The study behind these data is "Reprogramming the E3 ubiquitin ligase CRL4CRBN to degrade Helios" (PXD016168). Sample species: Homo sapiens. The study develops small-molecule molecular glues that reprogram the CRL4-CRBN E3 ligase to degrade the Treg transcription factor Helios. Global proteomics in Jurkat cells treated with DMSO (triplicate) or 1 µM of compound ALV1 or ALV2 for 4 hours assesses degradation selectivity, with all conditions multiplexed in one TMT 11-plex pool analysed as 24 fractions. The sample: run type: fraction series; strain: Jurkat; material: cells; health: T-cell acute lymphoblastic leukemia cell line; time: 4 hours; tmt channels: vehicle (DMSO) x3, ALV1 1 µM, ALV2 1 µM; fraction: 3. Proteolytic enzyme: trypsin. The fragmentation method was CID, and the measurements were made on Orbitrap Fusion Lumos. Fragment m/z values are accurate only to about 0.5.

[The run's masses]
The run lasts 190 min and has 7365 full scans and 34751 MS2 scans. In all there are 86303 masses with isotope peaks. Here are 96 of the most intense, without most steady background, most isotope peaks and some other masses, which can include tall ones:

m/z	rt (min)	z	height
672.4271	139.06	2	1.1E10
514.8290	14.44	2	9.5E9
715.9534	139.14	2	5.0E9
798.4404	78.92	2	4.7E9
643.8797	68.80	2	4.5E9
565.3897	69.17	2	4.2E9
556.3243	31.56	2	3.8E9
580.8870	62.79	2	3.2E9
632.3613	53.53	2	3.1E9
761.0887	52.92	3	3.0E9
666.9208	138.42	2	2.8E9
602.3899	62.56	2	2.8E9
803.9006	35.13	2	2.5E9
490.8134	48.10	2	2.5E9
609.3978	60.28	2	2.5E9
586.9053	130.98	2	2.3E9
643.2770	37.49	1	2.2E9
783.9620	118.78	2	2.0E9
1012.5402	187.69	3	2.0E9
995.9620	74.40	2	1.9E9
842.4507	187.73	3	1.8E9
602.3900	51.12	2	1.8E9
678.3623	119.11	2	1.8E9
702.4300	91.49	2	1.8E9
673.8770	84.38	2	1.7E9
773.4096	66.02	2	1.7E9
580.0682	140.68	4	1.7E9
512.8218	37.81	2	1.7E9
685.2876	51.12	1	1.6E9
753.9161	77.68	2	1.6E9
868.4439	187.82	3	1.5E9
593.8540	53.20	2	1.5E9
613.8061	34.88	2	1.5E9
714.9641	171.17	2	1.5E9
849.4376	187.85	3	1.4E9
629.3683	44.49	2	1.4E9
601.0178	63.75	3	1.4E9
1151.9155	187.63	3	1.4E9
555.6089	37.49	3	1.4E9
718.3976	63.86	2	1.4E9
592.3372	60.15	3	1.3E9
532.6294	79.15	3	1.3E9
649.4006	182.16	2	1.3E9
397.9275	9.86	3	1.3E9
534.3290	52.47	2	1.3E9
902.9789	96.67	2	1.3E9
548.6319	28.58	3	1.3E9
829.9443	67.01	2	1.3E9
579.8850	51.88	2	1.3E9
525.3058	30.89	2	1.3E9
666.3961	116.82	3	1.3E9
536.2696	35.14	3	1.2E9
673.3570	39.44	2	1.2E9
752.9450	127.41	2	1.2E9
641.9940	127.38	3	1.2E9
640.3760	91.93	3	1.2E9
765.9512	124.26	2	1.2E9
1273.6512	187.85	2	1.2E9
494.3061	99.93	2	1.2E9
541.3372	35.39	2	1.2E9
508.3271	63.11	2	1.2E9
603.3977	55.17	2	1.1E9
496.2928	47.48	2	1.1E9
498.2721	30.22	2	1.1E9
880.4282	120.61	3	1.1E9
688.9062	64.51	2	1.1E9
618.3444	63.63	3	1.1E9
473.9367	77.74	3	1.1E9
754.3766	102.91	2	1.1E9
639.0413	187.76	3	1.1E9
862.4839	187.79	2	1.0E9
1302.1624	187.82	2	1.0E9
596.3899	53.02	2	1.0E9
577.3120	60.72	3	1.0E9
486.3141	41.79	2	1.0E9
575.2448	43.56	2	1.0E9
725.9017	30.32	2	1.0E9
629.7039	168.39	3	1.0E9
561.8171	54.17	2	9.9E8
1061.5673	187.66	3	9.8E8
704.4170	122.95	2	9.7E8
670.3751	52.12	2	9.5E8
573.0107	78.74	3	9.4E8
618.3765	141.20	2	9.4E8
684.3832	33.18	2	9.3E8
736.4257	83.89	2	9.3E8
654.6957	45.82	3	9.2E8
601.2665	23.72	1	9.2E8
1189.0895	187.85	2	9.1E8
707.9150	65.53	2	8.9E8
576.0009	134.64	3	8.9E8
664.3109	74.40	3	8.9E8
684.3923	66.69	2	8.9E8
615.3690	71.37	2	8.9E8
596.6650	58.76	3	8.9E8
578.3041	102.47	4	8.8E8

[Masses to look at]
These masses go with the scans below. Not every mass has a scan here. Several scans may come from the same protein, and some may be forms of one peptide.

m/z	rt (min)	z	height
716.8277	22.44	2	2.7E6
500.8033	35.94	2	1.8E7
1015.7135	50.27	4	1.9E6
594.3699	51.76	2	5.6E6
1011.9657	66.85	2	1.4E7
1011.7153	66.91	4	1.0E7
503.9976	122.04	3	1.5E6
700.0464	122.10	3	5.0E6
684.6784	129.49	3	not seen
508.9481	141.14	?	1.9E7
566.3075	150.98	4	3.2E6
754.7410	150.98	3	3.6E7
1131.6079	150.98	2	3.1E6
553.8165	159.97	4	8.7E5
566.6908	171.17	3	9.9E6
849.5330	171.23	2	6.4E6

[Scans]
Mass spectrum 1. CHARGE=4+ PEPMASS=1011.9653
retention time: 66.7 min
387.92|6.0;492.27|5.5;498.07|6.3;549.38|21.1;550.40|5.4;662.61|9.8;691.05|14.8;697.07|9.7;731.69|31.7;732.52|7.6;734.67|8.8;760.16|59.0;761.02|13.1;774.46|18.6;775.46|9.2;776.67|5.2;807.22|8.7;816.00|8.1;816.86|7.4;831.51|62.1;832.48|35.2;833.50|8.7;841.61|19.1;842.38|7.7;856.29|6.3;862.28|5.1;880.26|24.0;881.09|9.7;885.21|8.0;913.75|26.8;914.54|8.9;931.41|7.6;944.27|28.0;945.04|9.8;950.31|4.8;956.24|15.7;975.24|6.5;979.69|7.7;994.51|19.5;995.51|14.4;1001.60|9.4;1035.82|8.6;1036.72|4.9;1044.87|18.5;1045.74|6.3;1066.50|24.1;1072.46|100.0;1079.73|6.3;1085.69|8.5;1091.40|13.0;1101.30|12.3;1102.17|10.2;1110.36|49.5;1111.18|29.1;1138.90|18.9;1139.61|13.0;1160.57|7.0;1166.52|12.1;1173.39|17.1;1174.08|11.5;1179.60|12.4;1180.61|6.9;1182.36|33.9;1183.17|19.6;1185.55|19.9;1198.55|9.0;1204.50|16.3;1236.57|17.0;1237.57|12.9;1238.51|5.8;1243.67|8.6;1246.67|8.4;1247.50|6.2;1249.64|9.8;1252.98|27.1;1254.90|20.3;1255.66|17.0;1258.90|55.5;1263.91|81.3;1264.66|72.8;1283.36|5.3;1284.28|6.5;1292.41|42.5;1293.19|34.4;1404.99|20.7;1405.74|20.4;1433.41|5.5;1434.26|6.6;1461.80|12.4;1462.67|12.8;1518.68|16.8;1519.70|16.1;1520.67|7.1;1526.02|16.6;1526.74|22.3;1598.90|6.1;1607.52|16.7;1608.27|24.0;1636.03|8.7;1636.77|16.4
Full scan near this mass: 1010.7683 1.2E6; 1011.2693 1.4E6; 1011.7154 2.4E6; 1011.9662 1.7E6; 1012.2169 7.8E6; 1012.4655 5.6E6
Call: (+229.16)-Q(+0.98)PSGGQIHTGMGSYQQNSMGSYGPQGGQYGPQGGYPR
Confidence: low, 40%
Other possibilities: (+229.16)-QPSGGQIHTGMGSYQQN(+0.98)SMGSYGPQGGQYGPQGGYPR (very low, 15%); (+229.16)-QPSGGQ(+0.98)IHTGMGSYQQNSMGSYGPQGGQYGPQGGYPR (very low, 10%); (+229.16)-QPSGGQIHTGMGSYQ(+0.98)QNSMGSYGPQGGQYGPQGGYPR (very low, 10%); something else (very low, 25%)
Source protein: AT-rich interactive domain-containing protein 1A (ARID1A, O14497), if the peptide is right
Ion assignments, taking the likeliest candidate: y7++ (387.92), y4 (492.27), y5 (549.38), y5 isotope (550.40), y14++ (731.69), y15++ (760.16), y7 (774.46), y7 isotope (775.46), y8 (831.51), y8 isotope (832.48), y16++ (841.61), y18++ (913.75), y9 (994.51), y9 isotope (995.51), b17++ (1001.60), b18++ (1044.87), y21++ (1079.73), b19++ (1110.36), b20++ (1138.90), y11 (1179.60), y11 isotope (1180.61), b21++ (1182.36), y12 (1236.57), y12 isotope (1237.57), b22++ (1263.91), b23++ (1292.41), b25++ (1404.99), y14 (1461.80), y15 (1518.68), y15 isotope (1519.70), b29-H2O++ (1598.90)

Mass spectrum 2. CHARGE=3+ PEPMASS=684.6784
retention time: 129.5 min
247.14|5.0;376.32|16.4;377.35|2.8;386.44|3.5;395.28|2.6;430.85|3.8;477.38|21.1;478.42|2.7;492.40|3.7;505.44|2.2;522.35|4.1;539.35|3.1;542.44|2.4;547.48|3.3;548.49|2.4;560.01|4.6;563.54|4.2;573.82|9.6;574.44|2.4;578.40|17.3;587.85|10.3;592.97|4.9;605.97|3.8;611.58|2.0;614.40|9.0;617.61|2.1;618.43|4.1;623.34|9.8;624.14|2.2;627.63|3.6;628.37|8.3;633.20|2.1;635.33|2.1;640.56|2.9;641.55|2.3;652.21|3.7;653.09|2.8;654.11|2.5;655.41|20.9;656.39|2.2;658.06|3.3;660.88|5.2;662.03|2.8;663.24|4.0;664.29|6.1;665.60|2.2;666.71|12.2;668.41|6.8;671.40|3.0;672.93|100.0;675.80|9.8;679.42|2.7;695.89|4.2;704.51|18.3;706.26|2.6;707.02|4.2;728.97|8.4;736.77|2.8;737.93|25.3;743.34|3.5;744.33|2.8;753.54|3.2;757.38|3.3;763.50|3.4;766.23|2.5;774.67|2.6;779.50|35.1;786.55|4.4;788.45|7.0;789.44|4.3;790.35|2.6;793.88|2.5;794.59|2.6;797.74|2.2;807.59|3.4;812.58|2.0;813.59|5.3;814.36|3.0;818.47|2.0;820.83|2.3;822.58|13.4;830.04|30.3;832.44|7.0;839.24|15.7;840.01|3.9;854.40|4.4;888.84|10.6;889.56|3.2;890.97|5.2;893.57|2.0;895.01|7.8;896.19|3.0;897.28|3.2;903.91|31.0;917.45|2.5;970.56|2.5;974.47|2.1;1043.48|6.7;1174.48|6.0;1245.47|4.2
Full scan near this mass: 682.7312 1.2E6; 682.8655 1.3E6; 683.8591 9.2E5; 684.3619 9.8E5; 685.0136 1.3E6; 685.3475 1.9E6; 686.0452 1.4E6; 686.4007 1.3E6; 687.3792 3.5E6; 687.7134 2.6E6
Call: (+229.16)-C(+57.02)LYDDFMAQTTTK(+229.16)
Confidence: high, 90%
Source protein: Helicase SRCAP (SRCAP, Q6ZRS2)
Ion assignments: y1 (376.32), y1 isotope (377.35), y2 (477.38), y2 isotope (478.42), y3 (578.40), b7++ (587.85), b8-H2O++ (614.40), b8++ (623.34), y4 (679.42), b10-H2O++ (728.97), b10++ (737.93), b11-H2O++ (779.50), y5 (807.59), b12-H2O++ (830.04), b12++ (839.24), b6 (1043.48), b7 (1174.48), b8 (1245.47)

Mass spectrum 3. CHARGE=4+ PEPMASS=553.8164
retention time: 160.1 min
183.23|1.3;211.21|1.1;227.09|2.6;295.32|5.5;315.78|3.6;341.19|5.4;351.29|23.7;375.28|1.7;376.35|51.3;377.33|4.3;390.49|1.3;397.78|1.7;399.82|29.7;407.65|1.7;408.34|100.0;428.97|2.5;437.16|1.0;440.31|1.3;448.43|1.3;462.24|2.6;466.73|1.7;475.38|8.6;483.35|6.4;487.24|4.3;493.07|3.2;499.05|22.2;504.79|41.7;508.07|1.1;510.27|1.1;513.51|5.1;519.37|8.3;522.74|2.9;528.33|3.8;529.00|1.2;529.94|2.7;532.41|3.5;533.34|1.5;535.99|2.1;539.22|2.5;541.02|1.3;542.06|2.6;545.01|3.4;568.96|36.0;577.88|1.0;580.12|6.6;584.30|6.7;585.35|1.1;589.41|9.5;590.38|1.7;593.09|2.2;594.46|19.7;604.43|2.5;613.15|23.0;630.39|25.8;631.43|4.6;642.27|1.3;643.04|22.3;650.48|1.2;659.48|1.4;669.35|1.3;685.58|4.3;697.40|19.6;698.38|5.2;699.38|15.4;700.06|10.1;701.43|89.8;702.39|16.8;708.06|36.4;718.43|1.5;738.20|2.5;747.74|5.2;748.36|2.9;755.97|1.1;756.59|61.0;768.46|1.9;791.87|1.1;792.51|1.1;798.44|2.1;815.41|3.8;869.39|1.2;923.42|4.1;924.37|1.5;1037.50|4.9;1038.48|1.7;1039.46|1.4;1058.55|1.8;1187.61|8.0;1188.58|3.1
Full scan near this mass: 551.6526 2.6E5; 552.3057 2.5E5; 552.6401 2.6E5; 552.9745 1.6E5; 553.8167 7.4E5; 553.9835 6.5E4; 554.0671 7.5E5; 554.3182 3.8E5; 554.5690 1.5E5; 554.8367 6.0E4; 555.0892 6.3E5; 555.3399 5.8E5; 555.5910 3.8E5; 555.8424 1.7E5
Call: (+229.16)-GPVFAPPYEPLPENVK(+229.16)
Confidence: very high, 99%
Source protein: DNA topoisomerase 1 (TOP1, P11387)
Ion assignments: y3++ (295.32), b5++ (351.29), y1 (376.35), y1 isotope (377.33), b6++ (399.82), y5++ (408.34), y2 (475.38), b3 (483.35), y7++ (513.51), b8++ (529.94), y8-H2O++ (568.96), y3 (589.41), y3 isotope (590.38), b9++ (594.46), b4 (630.39), b4 isotope (631.43), b10++ (643.04), b5 (701.43), b5 isotope (702.39), y10++ (708.06), y11++ (756.59), y5 (815.41), b9 (1187.61), b9 isotope (1188.58)

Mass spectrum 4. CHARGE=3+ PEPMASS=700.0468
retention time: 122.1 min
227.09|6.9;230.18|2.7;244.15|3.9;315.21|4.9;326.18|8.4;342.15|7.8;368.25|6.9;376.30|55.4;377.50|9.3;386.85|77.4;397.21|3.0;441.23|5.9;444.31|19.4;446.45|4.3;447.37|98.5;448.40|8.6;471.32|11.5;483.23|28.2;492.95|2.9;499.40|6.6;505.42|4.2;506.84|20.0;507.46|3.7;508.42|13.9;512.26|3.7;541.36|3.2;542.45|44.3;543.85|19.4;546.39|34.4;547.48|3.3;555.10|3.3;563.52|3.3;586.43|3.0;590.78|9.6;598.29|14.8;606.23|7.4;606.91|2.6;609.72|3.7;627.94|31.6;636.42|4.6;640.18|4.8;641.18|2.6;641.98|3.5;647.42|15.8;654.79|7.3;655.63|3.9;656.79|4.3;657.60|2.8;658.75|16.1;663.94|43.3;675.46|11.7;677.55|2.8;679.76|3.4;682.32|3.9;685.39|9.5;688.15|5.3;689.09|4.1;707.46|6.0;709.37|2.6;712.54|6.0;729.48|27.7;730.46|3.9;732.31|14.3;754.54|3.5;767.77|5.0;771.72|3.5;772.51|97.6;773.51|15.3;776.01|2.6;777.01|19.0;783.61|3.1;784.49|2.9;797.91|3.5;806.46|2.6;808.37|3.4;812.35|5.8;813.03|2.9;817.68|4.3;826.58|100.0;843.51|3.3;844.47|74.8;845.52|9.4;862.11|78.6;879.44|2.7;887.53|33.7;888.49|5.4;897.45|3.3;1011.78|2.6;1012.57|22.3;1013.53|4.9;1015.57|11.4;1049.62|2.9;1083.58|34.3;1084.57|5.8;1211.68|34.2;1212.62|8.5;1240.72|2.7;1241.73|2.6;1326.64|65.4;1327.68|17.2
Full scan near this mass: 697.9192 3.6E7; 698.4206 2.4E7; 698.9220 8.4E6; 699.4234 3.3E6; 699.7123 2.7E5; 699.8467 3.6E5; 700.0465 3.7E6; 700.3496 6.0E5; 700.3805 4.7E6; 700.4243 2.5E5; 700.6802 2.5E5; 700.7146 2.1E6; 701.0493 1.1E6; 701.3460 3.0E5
Call: (+229.16)-AELWDPAAQDPEVAK(+229.16)
Confidence: very high, 99%
Source protein: Zinc finger protein 747 (ZNF747, Q9BV97)
Ion assignments: y1 (376.30), y5++ (386.85), y6++ (444.31), y2 (447.37), y2 isotope (448.40), b6++ (471.32), b7++ (506.84), y7++ (508.42), b8++ (542.45), y8++ (543.85), y3 (546.39), y3 isotope (547.48), y10++ (627.94), b10++ (663.94), y4 (675.46), y11++ (685.39), b4 (729.48), b4 isotope (730.46), y5-H2O (754.54), y5 (772.51), y5 isotope (773.51), b12++ (777.01), b13++ (826.58), b5 (844.47), b5 isotope (845.52), b14++ (862.11), y6 (887.53), y6 isotope (888.49), b7 (1012.57), b7 isotope (1013.53), y7 (1015.57), b8 (1083.58), b8 isotope (1084.57), b9 (1211.68), b9 isotope (1212.62), b10 (1326.64), b10 isotope (1327.68)

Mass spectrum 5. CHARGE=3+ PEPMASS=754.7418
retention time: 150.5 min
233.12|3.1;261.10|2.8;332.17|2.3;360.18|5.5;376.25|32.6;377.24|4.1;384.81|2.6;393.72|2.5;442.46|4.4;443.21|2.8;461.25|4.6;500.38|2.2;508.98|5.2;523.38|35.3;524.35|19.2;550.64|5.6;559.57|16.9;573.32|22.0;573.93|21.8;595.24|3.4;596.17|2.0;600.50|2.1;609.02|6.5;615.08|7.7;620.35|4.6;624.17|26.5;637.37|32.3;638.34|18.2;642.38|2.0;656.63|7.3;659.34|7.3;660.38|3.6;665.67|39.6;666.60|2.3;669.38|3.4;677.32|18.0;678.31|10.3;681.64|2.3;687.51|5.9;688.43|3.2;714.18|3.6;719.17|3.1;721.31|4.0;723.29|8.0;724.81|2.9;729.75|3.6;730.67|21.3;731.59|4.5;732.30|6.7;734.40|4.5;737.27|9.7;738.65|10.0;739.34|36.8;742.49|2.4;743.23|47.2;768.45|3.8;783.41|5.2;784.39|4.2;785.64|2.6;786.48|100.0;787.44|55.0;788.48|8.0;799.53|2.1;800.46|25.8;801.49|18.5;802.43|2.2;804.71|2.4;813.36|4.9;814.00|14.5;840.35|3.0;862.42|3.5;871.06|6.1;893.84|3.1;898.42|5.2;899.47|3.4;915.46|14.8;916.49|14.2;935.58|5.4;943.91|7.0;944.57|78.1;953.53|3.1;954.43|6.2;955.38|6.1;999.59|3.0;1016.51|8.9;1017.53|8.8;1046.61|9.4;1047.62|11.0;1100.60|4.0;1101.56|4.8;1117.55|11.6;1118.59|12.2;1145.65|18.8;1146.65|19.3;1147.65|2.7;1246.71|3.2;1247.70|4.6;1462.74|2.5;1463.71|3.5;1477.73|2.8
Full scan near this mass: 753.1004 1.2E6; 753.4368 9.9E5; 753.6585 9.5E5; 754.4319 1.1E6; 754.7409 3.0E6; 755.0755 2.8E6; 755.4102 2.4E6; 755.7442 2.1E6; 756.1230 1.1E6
Call: (+229.16)-GIEGTVPYVTTDYNFK(+229.16)
Confidence: very high, 99%
Source protein: Polynucleotide 5'-hydroxyl-kinase NOL9 (NOL9, Q5SY16)
Ion assignments: y1 (376.25), y1 isotope (377.24), y2 (523.38), y7++ (559.57), b9++ (573.32), y8++ (609.02), y3-NH3 (620.35), b10++ (624.17), y3 (637.37), b11-H2O++ (665.67), b5-H2O (669.38), b5 (687.51), b5 isotope (688.43), y10++ (739.34), b6-H2O (768.45), y4-NH3 (783.41), b6 (786.48), b6 isotope (787.44), y4 (800.46), y5-NH3 (898.42), y5-NH3 isotope (899.47), y5 (915.46), y6 (1016.51), b8 (1046.61), y7 (1117.55), b9 (1145.65), b10 (1246.71), b12 (1462.74)

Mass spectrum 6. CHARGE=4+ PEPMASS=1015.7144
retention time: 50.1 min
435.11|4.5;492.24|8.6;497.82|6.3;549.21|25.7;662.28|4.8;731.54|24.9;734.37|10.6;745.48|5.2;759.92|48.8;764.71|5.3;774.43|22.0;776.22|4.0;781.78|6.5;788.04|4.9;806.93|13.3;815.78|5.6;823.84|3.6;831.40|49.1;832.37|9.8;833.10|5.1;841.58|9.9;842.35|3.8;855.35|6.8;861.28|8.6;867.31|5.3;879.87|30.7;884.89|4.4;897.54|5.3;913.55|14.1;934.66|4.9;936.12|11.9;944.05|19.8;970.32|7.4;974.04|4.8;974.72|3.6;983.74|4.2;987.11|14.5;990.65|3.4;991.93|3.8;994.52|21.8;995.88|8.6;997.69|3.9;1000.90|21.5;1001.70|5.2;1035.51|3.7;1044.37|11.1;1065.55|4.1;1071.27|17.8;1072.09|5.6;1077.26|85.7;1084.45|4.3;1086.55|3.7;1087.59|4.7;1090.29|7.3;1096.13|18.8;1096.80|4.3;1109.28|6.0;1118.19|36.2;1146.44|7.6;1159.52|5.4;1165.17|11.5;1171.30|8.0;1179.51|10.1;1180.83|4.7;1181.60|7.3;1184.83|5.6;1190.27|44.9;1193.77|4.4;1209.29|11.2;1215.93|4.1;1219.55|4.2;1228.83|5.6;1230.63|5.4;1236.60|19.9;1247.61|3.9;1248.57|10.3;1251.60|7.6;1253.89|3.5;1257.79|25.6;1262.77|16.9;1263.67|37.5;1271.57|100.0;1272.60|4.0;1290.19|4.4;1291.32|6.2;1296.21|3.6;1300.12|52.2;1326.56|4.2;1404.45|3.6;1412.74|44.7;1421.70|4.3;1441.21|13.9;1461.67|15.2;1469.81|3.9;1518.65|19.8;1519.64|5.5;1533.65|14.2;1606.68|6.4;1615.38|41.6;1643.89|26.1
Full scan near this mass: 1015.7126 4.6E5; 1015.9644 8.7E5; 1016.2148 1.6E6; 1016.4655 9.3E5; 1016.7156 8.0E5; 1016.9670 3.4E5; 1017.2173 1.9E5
Call: (+229.16)-QPSGGQIHTGMGSYQQNSM(+15.99)GSYGPQGGQYGPQGGYPR
Confidence: very high, 98%
Source protein: AT-rich interactive domain-containing protein 1A (ARID1A, O14497)
Ion assignments: y4 (492.24), y9++ (497.82), y5 (549.21), b11++ (662.28), y14++ (731.54), b13++ (734.37), y15++ (759.92), y7 (774.43), y8 (831.40), y8 isotope (832.37), y16++ (841.58), b15++ (879.87), y17++ (884.89), b7 (897.54), y18++ (913.55), b16++ (944.05), y19++ (987.11), y9 (994.52), b17++ (1000.90), b18++ (1044.37), y21++ (1087.59), b19++ (1118.19), y11 (1179.51), b21++ (1190.27), y12-NH3 (1219.55), y12 (1236.60), b22-H2O++ (1262.77), b22++ (1271.57), b23++ (1300.12), b25++ (1412.74), b26++ (1441.21), y14 (1461.67), b27++ (1469.81), y15 (1518.65), y15 isotope (1519.64), b28++ (1533.65), b29++ (1615.38), b30++ (1643.89)

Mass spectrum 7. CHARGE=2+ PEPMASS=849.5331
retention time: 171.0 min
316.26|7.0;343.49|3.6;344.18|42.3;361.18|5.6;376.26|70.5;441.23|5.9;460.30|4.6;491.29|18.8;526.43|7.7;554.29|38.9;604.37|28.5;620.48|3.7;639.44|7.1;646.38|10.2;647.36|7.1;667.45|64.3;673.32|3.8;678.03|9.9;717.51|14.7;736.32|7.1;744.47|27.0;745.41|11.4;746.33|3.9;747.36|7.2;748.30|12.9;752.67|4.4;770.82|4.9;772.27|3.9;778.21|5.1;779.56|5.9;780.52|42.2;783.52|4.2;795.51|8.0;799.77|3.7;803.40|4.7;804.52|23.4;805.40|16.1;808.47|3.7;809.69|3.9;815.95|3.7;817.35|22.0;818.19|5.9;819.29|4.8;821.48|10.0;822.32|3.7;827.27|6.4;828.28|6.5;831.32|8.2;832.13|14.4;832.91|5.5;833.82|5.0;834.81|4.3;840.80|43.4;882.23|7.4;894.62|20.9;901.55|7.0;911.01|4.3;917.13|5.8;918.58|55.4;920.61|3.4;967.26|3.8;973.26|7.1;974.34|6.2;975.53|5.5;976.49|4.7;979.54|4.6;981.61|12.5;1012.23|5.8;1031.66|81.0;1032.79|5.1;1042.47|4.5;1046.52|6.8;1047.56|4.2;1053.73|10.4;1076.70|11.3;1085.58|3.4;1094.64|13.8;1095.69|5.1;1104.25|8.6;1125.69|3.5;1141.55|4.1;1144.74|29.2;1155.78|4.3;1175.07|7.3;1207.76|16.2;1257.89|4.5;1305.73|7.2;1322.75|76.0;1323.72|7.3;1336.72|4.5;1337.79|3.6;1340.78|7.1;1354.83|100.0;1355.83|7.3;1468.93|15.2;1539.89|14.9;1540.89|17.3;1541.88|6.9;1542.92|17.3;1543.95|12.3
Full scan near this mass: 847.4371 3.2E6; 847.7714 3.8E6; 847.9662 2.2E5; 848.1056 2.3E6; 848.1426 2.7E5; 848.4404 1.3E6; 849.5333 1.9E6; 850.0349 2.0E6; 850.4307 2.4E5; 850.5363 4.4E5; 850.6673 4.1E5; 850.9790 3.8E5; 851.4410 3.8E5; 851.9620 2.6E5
Call: (+229.16)-NPLIINSIIDK(+229.16)
Confidence: very high, 99%
Source protein: Dimethyladenosine transferase (DIMT1, Q9UNQ2)
Ion assignments: a1 (316.26), b1 (344.18), y1 (376.26), b2 (441.23), y2 (491.29), a3 (526.43), b3 (554.29), y3 (604.37), a4 (639.44), b4 (667.45), y10++ (678.03), y4 (717.51), b5 (780.52), y5 (804.52), precursor-H2O++ (840.80), b6 (894.62), y6-NH3 (901.55), y6 (918.58), b7 (981.61), y7 (1031.66), y7 isotope (1032.79), b8-H2O (1076.70), b8 (1094.64), b8 isotope (1095.69), y8 (1144.74), b9 (1207.76), y9 (1257.89), b10-NH3 (1305.73), b10 (1322.75), b10 isotope (1323.72), y10 (1354.83), y10 isotope (1355.83)

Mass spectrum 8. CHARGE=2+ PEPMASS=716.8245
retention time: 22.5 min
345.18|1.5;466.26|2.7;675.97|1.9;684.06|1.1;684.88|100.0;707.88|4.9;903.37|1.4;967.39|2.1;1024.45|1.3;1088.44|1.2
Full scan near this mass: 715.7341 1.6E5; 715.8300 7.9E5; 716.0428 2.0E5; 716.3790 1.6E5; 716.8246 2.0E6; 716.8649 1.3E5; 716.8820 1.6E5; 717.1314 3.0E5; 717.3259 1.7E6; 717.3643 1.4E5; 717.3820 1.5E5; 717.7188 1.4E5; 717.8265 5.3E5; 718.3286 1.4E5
Call: (+229.16)-DQM(+15.99)SMEGFSR
Confidence: low, 45%
Other possibilities: (+229.16)-DQMSM(+15.99)EGFSR (low, 40%)
Source protein: 1-phosphatidylinositol 4,5-bisphosphate phosphodiesterase beta-3 (PLCB3, Q01970)
Ion assignments, taking the likeliest candidate: b1 (345.18), y4 (466.26), precursor-H2O++ (707.88), b6 (967.39), b7 (1024.45), y9 (1088.44)

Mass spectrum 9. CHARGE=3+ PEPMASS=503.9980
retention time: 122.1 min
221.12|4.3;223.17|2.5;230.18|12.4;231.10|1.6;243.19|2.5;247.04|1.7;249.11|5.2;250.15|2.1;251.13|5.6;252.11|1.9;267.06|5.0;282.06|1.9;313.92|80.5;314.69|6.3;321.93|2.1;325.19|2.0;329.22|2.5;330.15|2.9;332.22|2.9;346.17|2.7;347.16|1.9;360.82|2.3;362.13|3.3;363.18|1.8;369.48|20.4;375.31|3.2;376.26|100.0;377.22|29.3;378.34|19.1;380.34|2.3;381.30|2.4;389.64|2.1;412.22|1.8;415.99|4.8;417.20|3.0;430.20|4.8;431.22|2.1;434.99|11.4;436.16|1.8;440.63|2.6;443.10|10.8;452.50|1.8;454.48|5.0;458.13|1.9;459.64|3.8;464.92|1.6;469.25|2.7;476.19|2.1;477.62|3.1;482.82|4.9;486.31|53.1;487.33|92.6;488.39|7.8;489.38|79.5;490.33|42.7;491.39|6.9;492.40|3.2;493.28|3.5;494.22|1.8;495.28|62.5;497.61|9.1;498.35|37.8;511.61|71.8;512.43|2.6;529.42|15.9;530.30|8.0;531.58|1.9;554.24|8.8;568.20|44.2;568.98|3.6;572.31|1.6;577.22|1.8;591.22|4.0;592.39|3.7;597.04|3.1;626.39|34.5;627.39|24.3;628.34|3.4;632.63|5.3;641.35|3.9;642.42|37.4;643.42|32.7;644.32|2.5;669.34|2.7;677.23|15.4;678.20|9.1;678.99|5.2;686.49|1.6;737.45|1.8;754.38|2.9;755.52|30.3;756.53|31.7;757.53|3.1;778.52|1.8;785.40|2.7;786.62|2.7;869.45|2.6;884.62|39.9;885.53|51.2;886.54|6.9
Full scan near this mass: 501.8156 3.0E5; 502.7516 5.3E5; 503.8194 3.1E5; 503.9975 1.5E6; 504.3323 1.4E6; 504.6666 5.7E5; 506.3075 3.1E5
Call: (+229.16)-SIVLLEHLK(+229.16)
Confidence: very high, 99%
Source protein: Polynucleotide 5'-hydroxyl-kinase NOL9 (NOL9, Q5SY16)
Ion assignments: y3++ (313.92), b5-H2O++ or y4-H2O++ (369.48), y1 (376.26), y1 isotope (377.22), b2 (430.20), y5++ (434.99), b6++ (443.10), y2 (489.38), precursor-H2O+++ (498.35), b7++ (511.61), b3 (529.42), b8++ (568.20), y3 (626.39), b4 (642.42), b5 or y4 (755.52), b6 (884.62)

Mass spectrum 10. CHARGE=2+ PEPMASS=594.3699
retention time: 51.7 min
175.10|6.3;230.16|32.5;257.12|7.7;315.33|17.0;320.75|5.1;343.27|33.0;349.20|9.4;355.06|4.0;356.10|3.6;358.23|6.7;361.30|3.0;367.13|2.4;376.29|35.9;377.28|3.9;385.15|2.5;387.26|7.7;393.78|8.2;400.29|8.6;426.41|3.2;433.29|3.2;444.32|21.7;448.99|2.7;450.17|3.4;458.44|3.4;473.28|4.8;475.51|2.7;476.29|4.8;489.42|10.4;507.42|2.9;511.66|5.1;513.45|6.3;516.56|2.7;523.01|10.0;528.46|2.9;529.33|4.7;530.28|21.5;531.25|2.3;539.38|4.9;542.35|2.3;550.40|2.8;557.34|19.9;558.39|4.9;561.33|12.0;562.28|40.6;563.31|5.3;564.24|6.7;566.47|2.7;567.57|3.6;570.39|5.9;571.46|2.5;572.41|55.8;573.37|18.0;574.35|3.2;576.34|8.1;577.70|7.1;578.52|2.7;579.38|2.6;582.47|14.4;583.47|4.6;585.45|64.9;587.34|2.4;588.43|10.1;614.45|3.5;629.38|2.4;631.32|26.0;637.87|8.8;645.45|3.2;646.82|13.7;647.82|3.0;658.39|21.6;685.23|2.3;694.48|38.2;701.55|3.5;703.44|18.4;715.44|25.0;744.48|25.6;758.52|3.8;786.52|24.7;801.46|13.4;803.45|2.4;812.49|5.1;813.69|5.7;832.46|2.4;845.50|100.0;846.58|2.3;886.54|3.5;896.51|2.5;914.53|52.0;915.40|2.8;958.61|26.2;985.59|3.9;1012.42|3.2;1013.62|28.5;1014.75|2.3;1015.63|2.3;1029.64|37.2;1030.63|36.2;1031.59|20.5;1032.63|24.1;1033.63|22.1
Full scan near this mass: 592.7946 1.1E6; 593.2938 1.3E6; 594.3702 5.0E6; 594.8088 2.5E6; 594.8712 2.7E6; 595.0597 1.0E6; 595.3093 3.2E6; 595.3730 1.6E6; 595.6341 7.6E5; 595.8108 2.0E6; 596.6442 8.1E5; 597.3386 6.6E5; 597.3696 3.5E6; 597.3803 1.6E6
Call: (+229.16)-LTLTGAQVR
Confidence: very high, 99%
Source protein: Helicase SRCAP (SRCAP, Q6ZRS2)
Ion assignments: y1 (175.10), y2-NH3 (257.12), a1 (315.33), b1 (343.27), b2 (444.32), y4 (473.28), a3 (529.33), y5 (530.28), y5 isotope (531.25), b3-H2O (539.38), b3 (557.34), b3 isotope (558.39), precursor-H2O++ (585.45), y6 (631.32), b4 (658.39), b5 (715.44), y7 (744.48), a6 (758.52), b6 (786.52), y8 (845.50), y8 isotope (846.58), a7 (886.54), b7-H2O (896.51), b7 (914.53), b7 isotope (915.40), a8 (985.59), b8 (1013.62), b8 isotope (1014.75)

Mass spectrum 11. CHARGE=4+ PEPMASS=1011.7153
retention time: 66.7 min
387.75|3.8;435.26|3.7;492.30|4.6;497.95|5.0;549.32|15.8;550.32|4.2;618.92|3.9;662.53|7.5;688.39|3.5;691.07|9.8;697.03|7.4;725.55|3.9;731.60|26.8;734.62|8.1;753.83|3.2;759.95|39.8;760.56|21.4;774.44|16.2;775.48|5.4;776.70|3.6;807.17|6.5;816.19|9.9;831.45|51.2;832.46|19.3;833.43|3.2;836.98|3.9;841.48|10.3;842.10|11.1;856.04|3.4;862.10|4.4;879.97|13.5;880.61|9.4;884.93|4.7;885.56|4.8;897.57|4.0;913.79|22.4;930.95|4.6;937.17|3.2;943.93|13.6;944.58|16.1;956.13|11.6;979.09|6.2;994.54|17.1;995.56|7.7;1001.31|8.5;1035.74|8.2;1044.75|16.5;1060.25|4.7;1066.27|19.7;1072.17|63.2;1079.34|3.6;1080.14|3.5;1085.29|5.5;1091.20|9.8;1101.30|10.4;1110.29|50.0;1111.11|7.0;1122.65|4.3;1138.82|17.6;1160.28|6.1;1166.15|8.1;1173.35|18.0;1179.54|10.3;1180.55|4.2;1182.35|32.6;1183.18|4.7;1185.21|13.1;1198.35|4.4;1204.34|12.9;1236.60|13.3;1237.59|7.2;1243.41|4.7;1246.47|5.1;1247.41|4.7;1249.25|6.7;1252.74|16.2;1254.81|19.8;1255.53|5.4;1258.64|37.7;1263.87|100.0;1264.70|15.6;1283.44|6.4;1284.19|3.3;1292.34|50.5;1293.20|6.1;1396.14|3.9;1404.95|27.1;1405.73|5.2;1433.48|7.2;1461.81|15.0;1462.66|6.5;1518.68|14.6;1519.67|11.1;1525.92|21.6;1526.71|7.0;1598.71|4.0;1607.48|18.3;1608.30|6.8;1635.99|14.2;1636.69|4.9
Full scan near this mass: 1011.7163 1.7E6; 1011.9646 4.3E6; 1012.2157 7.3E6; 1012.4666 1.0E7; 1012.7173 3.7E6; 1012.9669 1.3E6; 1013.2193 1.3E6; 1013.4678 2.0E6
Against scan 6, the neutral mass is about 16.00 Da lighter. Recurring here: that scan's y9++, y11, y12, y14++, y15, y15++, y16++ and y18++. Moved by the same mass, divided by the ion's charge: scan 6's b19++ to 1110.29, b21++ to 1182.35, b22++ to 1263.87, b23++ to 1292.34, b25++ to 1404.95.
Call: (+229.16)-QPSGGQIHTGMGSYQQNSMGSYGPQGGQYGPQGGYPR
Confidence: very high, 99%
Source protein: AT-rich interactive domain-containing protein 1A (ARID1A, O14497)
Ion assignments: y7++ (387.75), y3 (435.26), y4 (492.30), y9++ (497.95), y5 (549.32), y5 isotope (550.32), y12++ (618.92), b11++ (662.53), b12++ (691.07), y14++ (731.60), b13++ (734.62), y15++ (759.95), y7 (774.44), y7 isotope (775.48), b14++ (816.19), y8 (831.45), y8 isotope (832.46), y16++ (841.48), b15++ (879.97), b7 (897.57), y18++ (913.79), b16++ (943.93), y19++ (979.09), y9 (994.54), y9 isotope (995.56), b17++ (1001.31), b18-H2O++ (1035.74), b18++ (1044.75), b19-H2O++ (1101.30), b19++ (1110.29), y10 (1122.65), b20++ (1138.82), b21-H2O++ (1173.35), y11 (1179.54), y11 isotope (1180.55), b21++ (1182.35), y12 (1236.60), y12 isotope (1237.59), b22-H2O++ (1254.81), b22++ (1263.87), b23++ (1292.34), b25++ (1404.95), b26++ (1433.48), y14 or b27++ (1461.81), y15 (1518.68), y15 isotope (1519.67), b28++ (1525.92), b29++ (1607.48), b30++ (1635.99)

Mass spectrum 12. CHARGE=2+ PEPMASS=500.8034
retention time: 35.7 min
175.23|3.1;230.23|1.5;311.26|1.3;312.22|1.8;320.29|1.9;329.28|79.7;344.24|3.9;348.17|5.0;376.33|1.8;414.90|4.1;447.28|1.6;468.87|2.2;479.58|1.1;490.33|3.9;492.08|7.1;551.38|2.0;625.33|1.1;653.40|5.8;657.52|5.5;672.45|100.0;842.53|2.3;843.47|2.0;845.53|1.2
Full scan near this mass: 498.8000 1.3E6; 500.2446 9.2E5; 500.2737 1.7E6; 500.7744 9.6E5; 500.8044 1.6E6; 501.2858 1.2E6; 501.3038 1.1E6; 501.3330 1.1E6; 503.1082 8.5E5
Call: (+229.16)-TLLDPGR
Confidence: high, 90%
Source protein: AT-rich interactive domain-containing protein 1A (ARID1A, O14497)
Ion assignments: y1 (175.23), y3 (329.28), precursor-H2O++ (492.08), y6-NH3 (653.40), b4 (672.45)

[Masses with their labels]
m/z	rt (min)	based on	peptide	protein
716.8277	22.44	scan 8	(+229.16)-DQM(+15.99)SMEGFSR (site uncertain)	PLCB3
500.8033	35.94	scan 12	(+229.16)-TLLDPGR	ARID1A
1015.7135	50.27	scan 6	(+229.16)-QPSGGQIHTGMGSYQQNSM(+15.99)GSYGPQGGQYGPQGGYPR	ARID1A
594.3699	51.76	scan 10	(+229.16)-LTLTGAQVR	SRCAP
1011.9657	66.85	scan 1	(+229.16)-Q(+0.98)PSGGQIHTGMGSYQQNSMGSYGPQGGQYGPQGGYPR (only a guess)	ARID1A, if the peptide is right
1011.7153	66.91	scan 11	(+229.16)-QPSGGQIHTGMGSYQQNSMGSYGPQGGQYGPQGGYPR	ARID1A
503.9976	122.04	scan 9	(+229.16)-SIVLLEHLK(+229.16)	NOL9
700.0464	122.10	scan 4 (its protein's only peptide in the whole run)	(+229.16)-AELWDPAAQDPEVAK(+229.16)	ZNF747 (rests on one peptide)
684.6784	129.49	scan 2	(+229.16)-C(+57.02)LYDDFMAQTTTK(+229.16)	SRCAP
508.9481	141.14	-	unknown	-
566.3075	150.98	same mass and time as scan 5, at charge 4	(+229.16)-GIEGTVPYVTTDYNFK(+229.16)	NOL9
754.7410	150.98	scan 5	(+229.16)-GIEGTVPYVTTDYNFK(+229.16)	NOL9
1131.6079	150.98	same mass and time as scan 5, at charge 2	(+229.16)-GIEGTVPYVTTDYNFK(+229.16)	NOL9
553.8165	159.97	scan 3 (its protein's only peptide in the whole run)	(+229.16)-GPVFAPPYEPLPENVK(+229.16)	TOP1 (rests on one peptide)
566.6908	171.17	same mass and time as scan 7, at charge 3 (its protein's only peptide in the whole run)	(+229.16)-NPLIINSIIDK(+229.16)	DIMT1 (rests on one peptide)
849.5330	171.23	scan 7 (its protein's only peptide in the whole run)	(+229.16)-NPLIINSIIDK(+229.16)	DIMT1 (rests on one peptide)

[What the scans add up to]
- Scans 2 and 10: 2 peptides of Helicase SRCAP (SRCAP, Q6ZRS2). These scans cover residues 867-879 and 1216-1224 of its 3230 residues.
- Scans 5 and 9: 2 peptides of Polynucleotide 5'-hydroxyl-kinase NOL9 (NOL9, Q5SY16). These scans cover residues 220-228 and 655-670 of its 702 residues.
- Scans 6, 11 and 12: 2 peptides of AT-rich interactive domain-containing protein 1A (ARID1A, O14497). These scans cover residues 775-811 and 1743-1749 of its 2285 residues. Scan 1 may belong here too.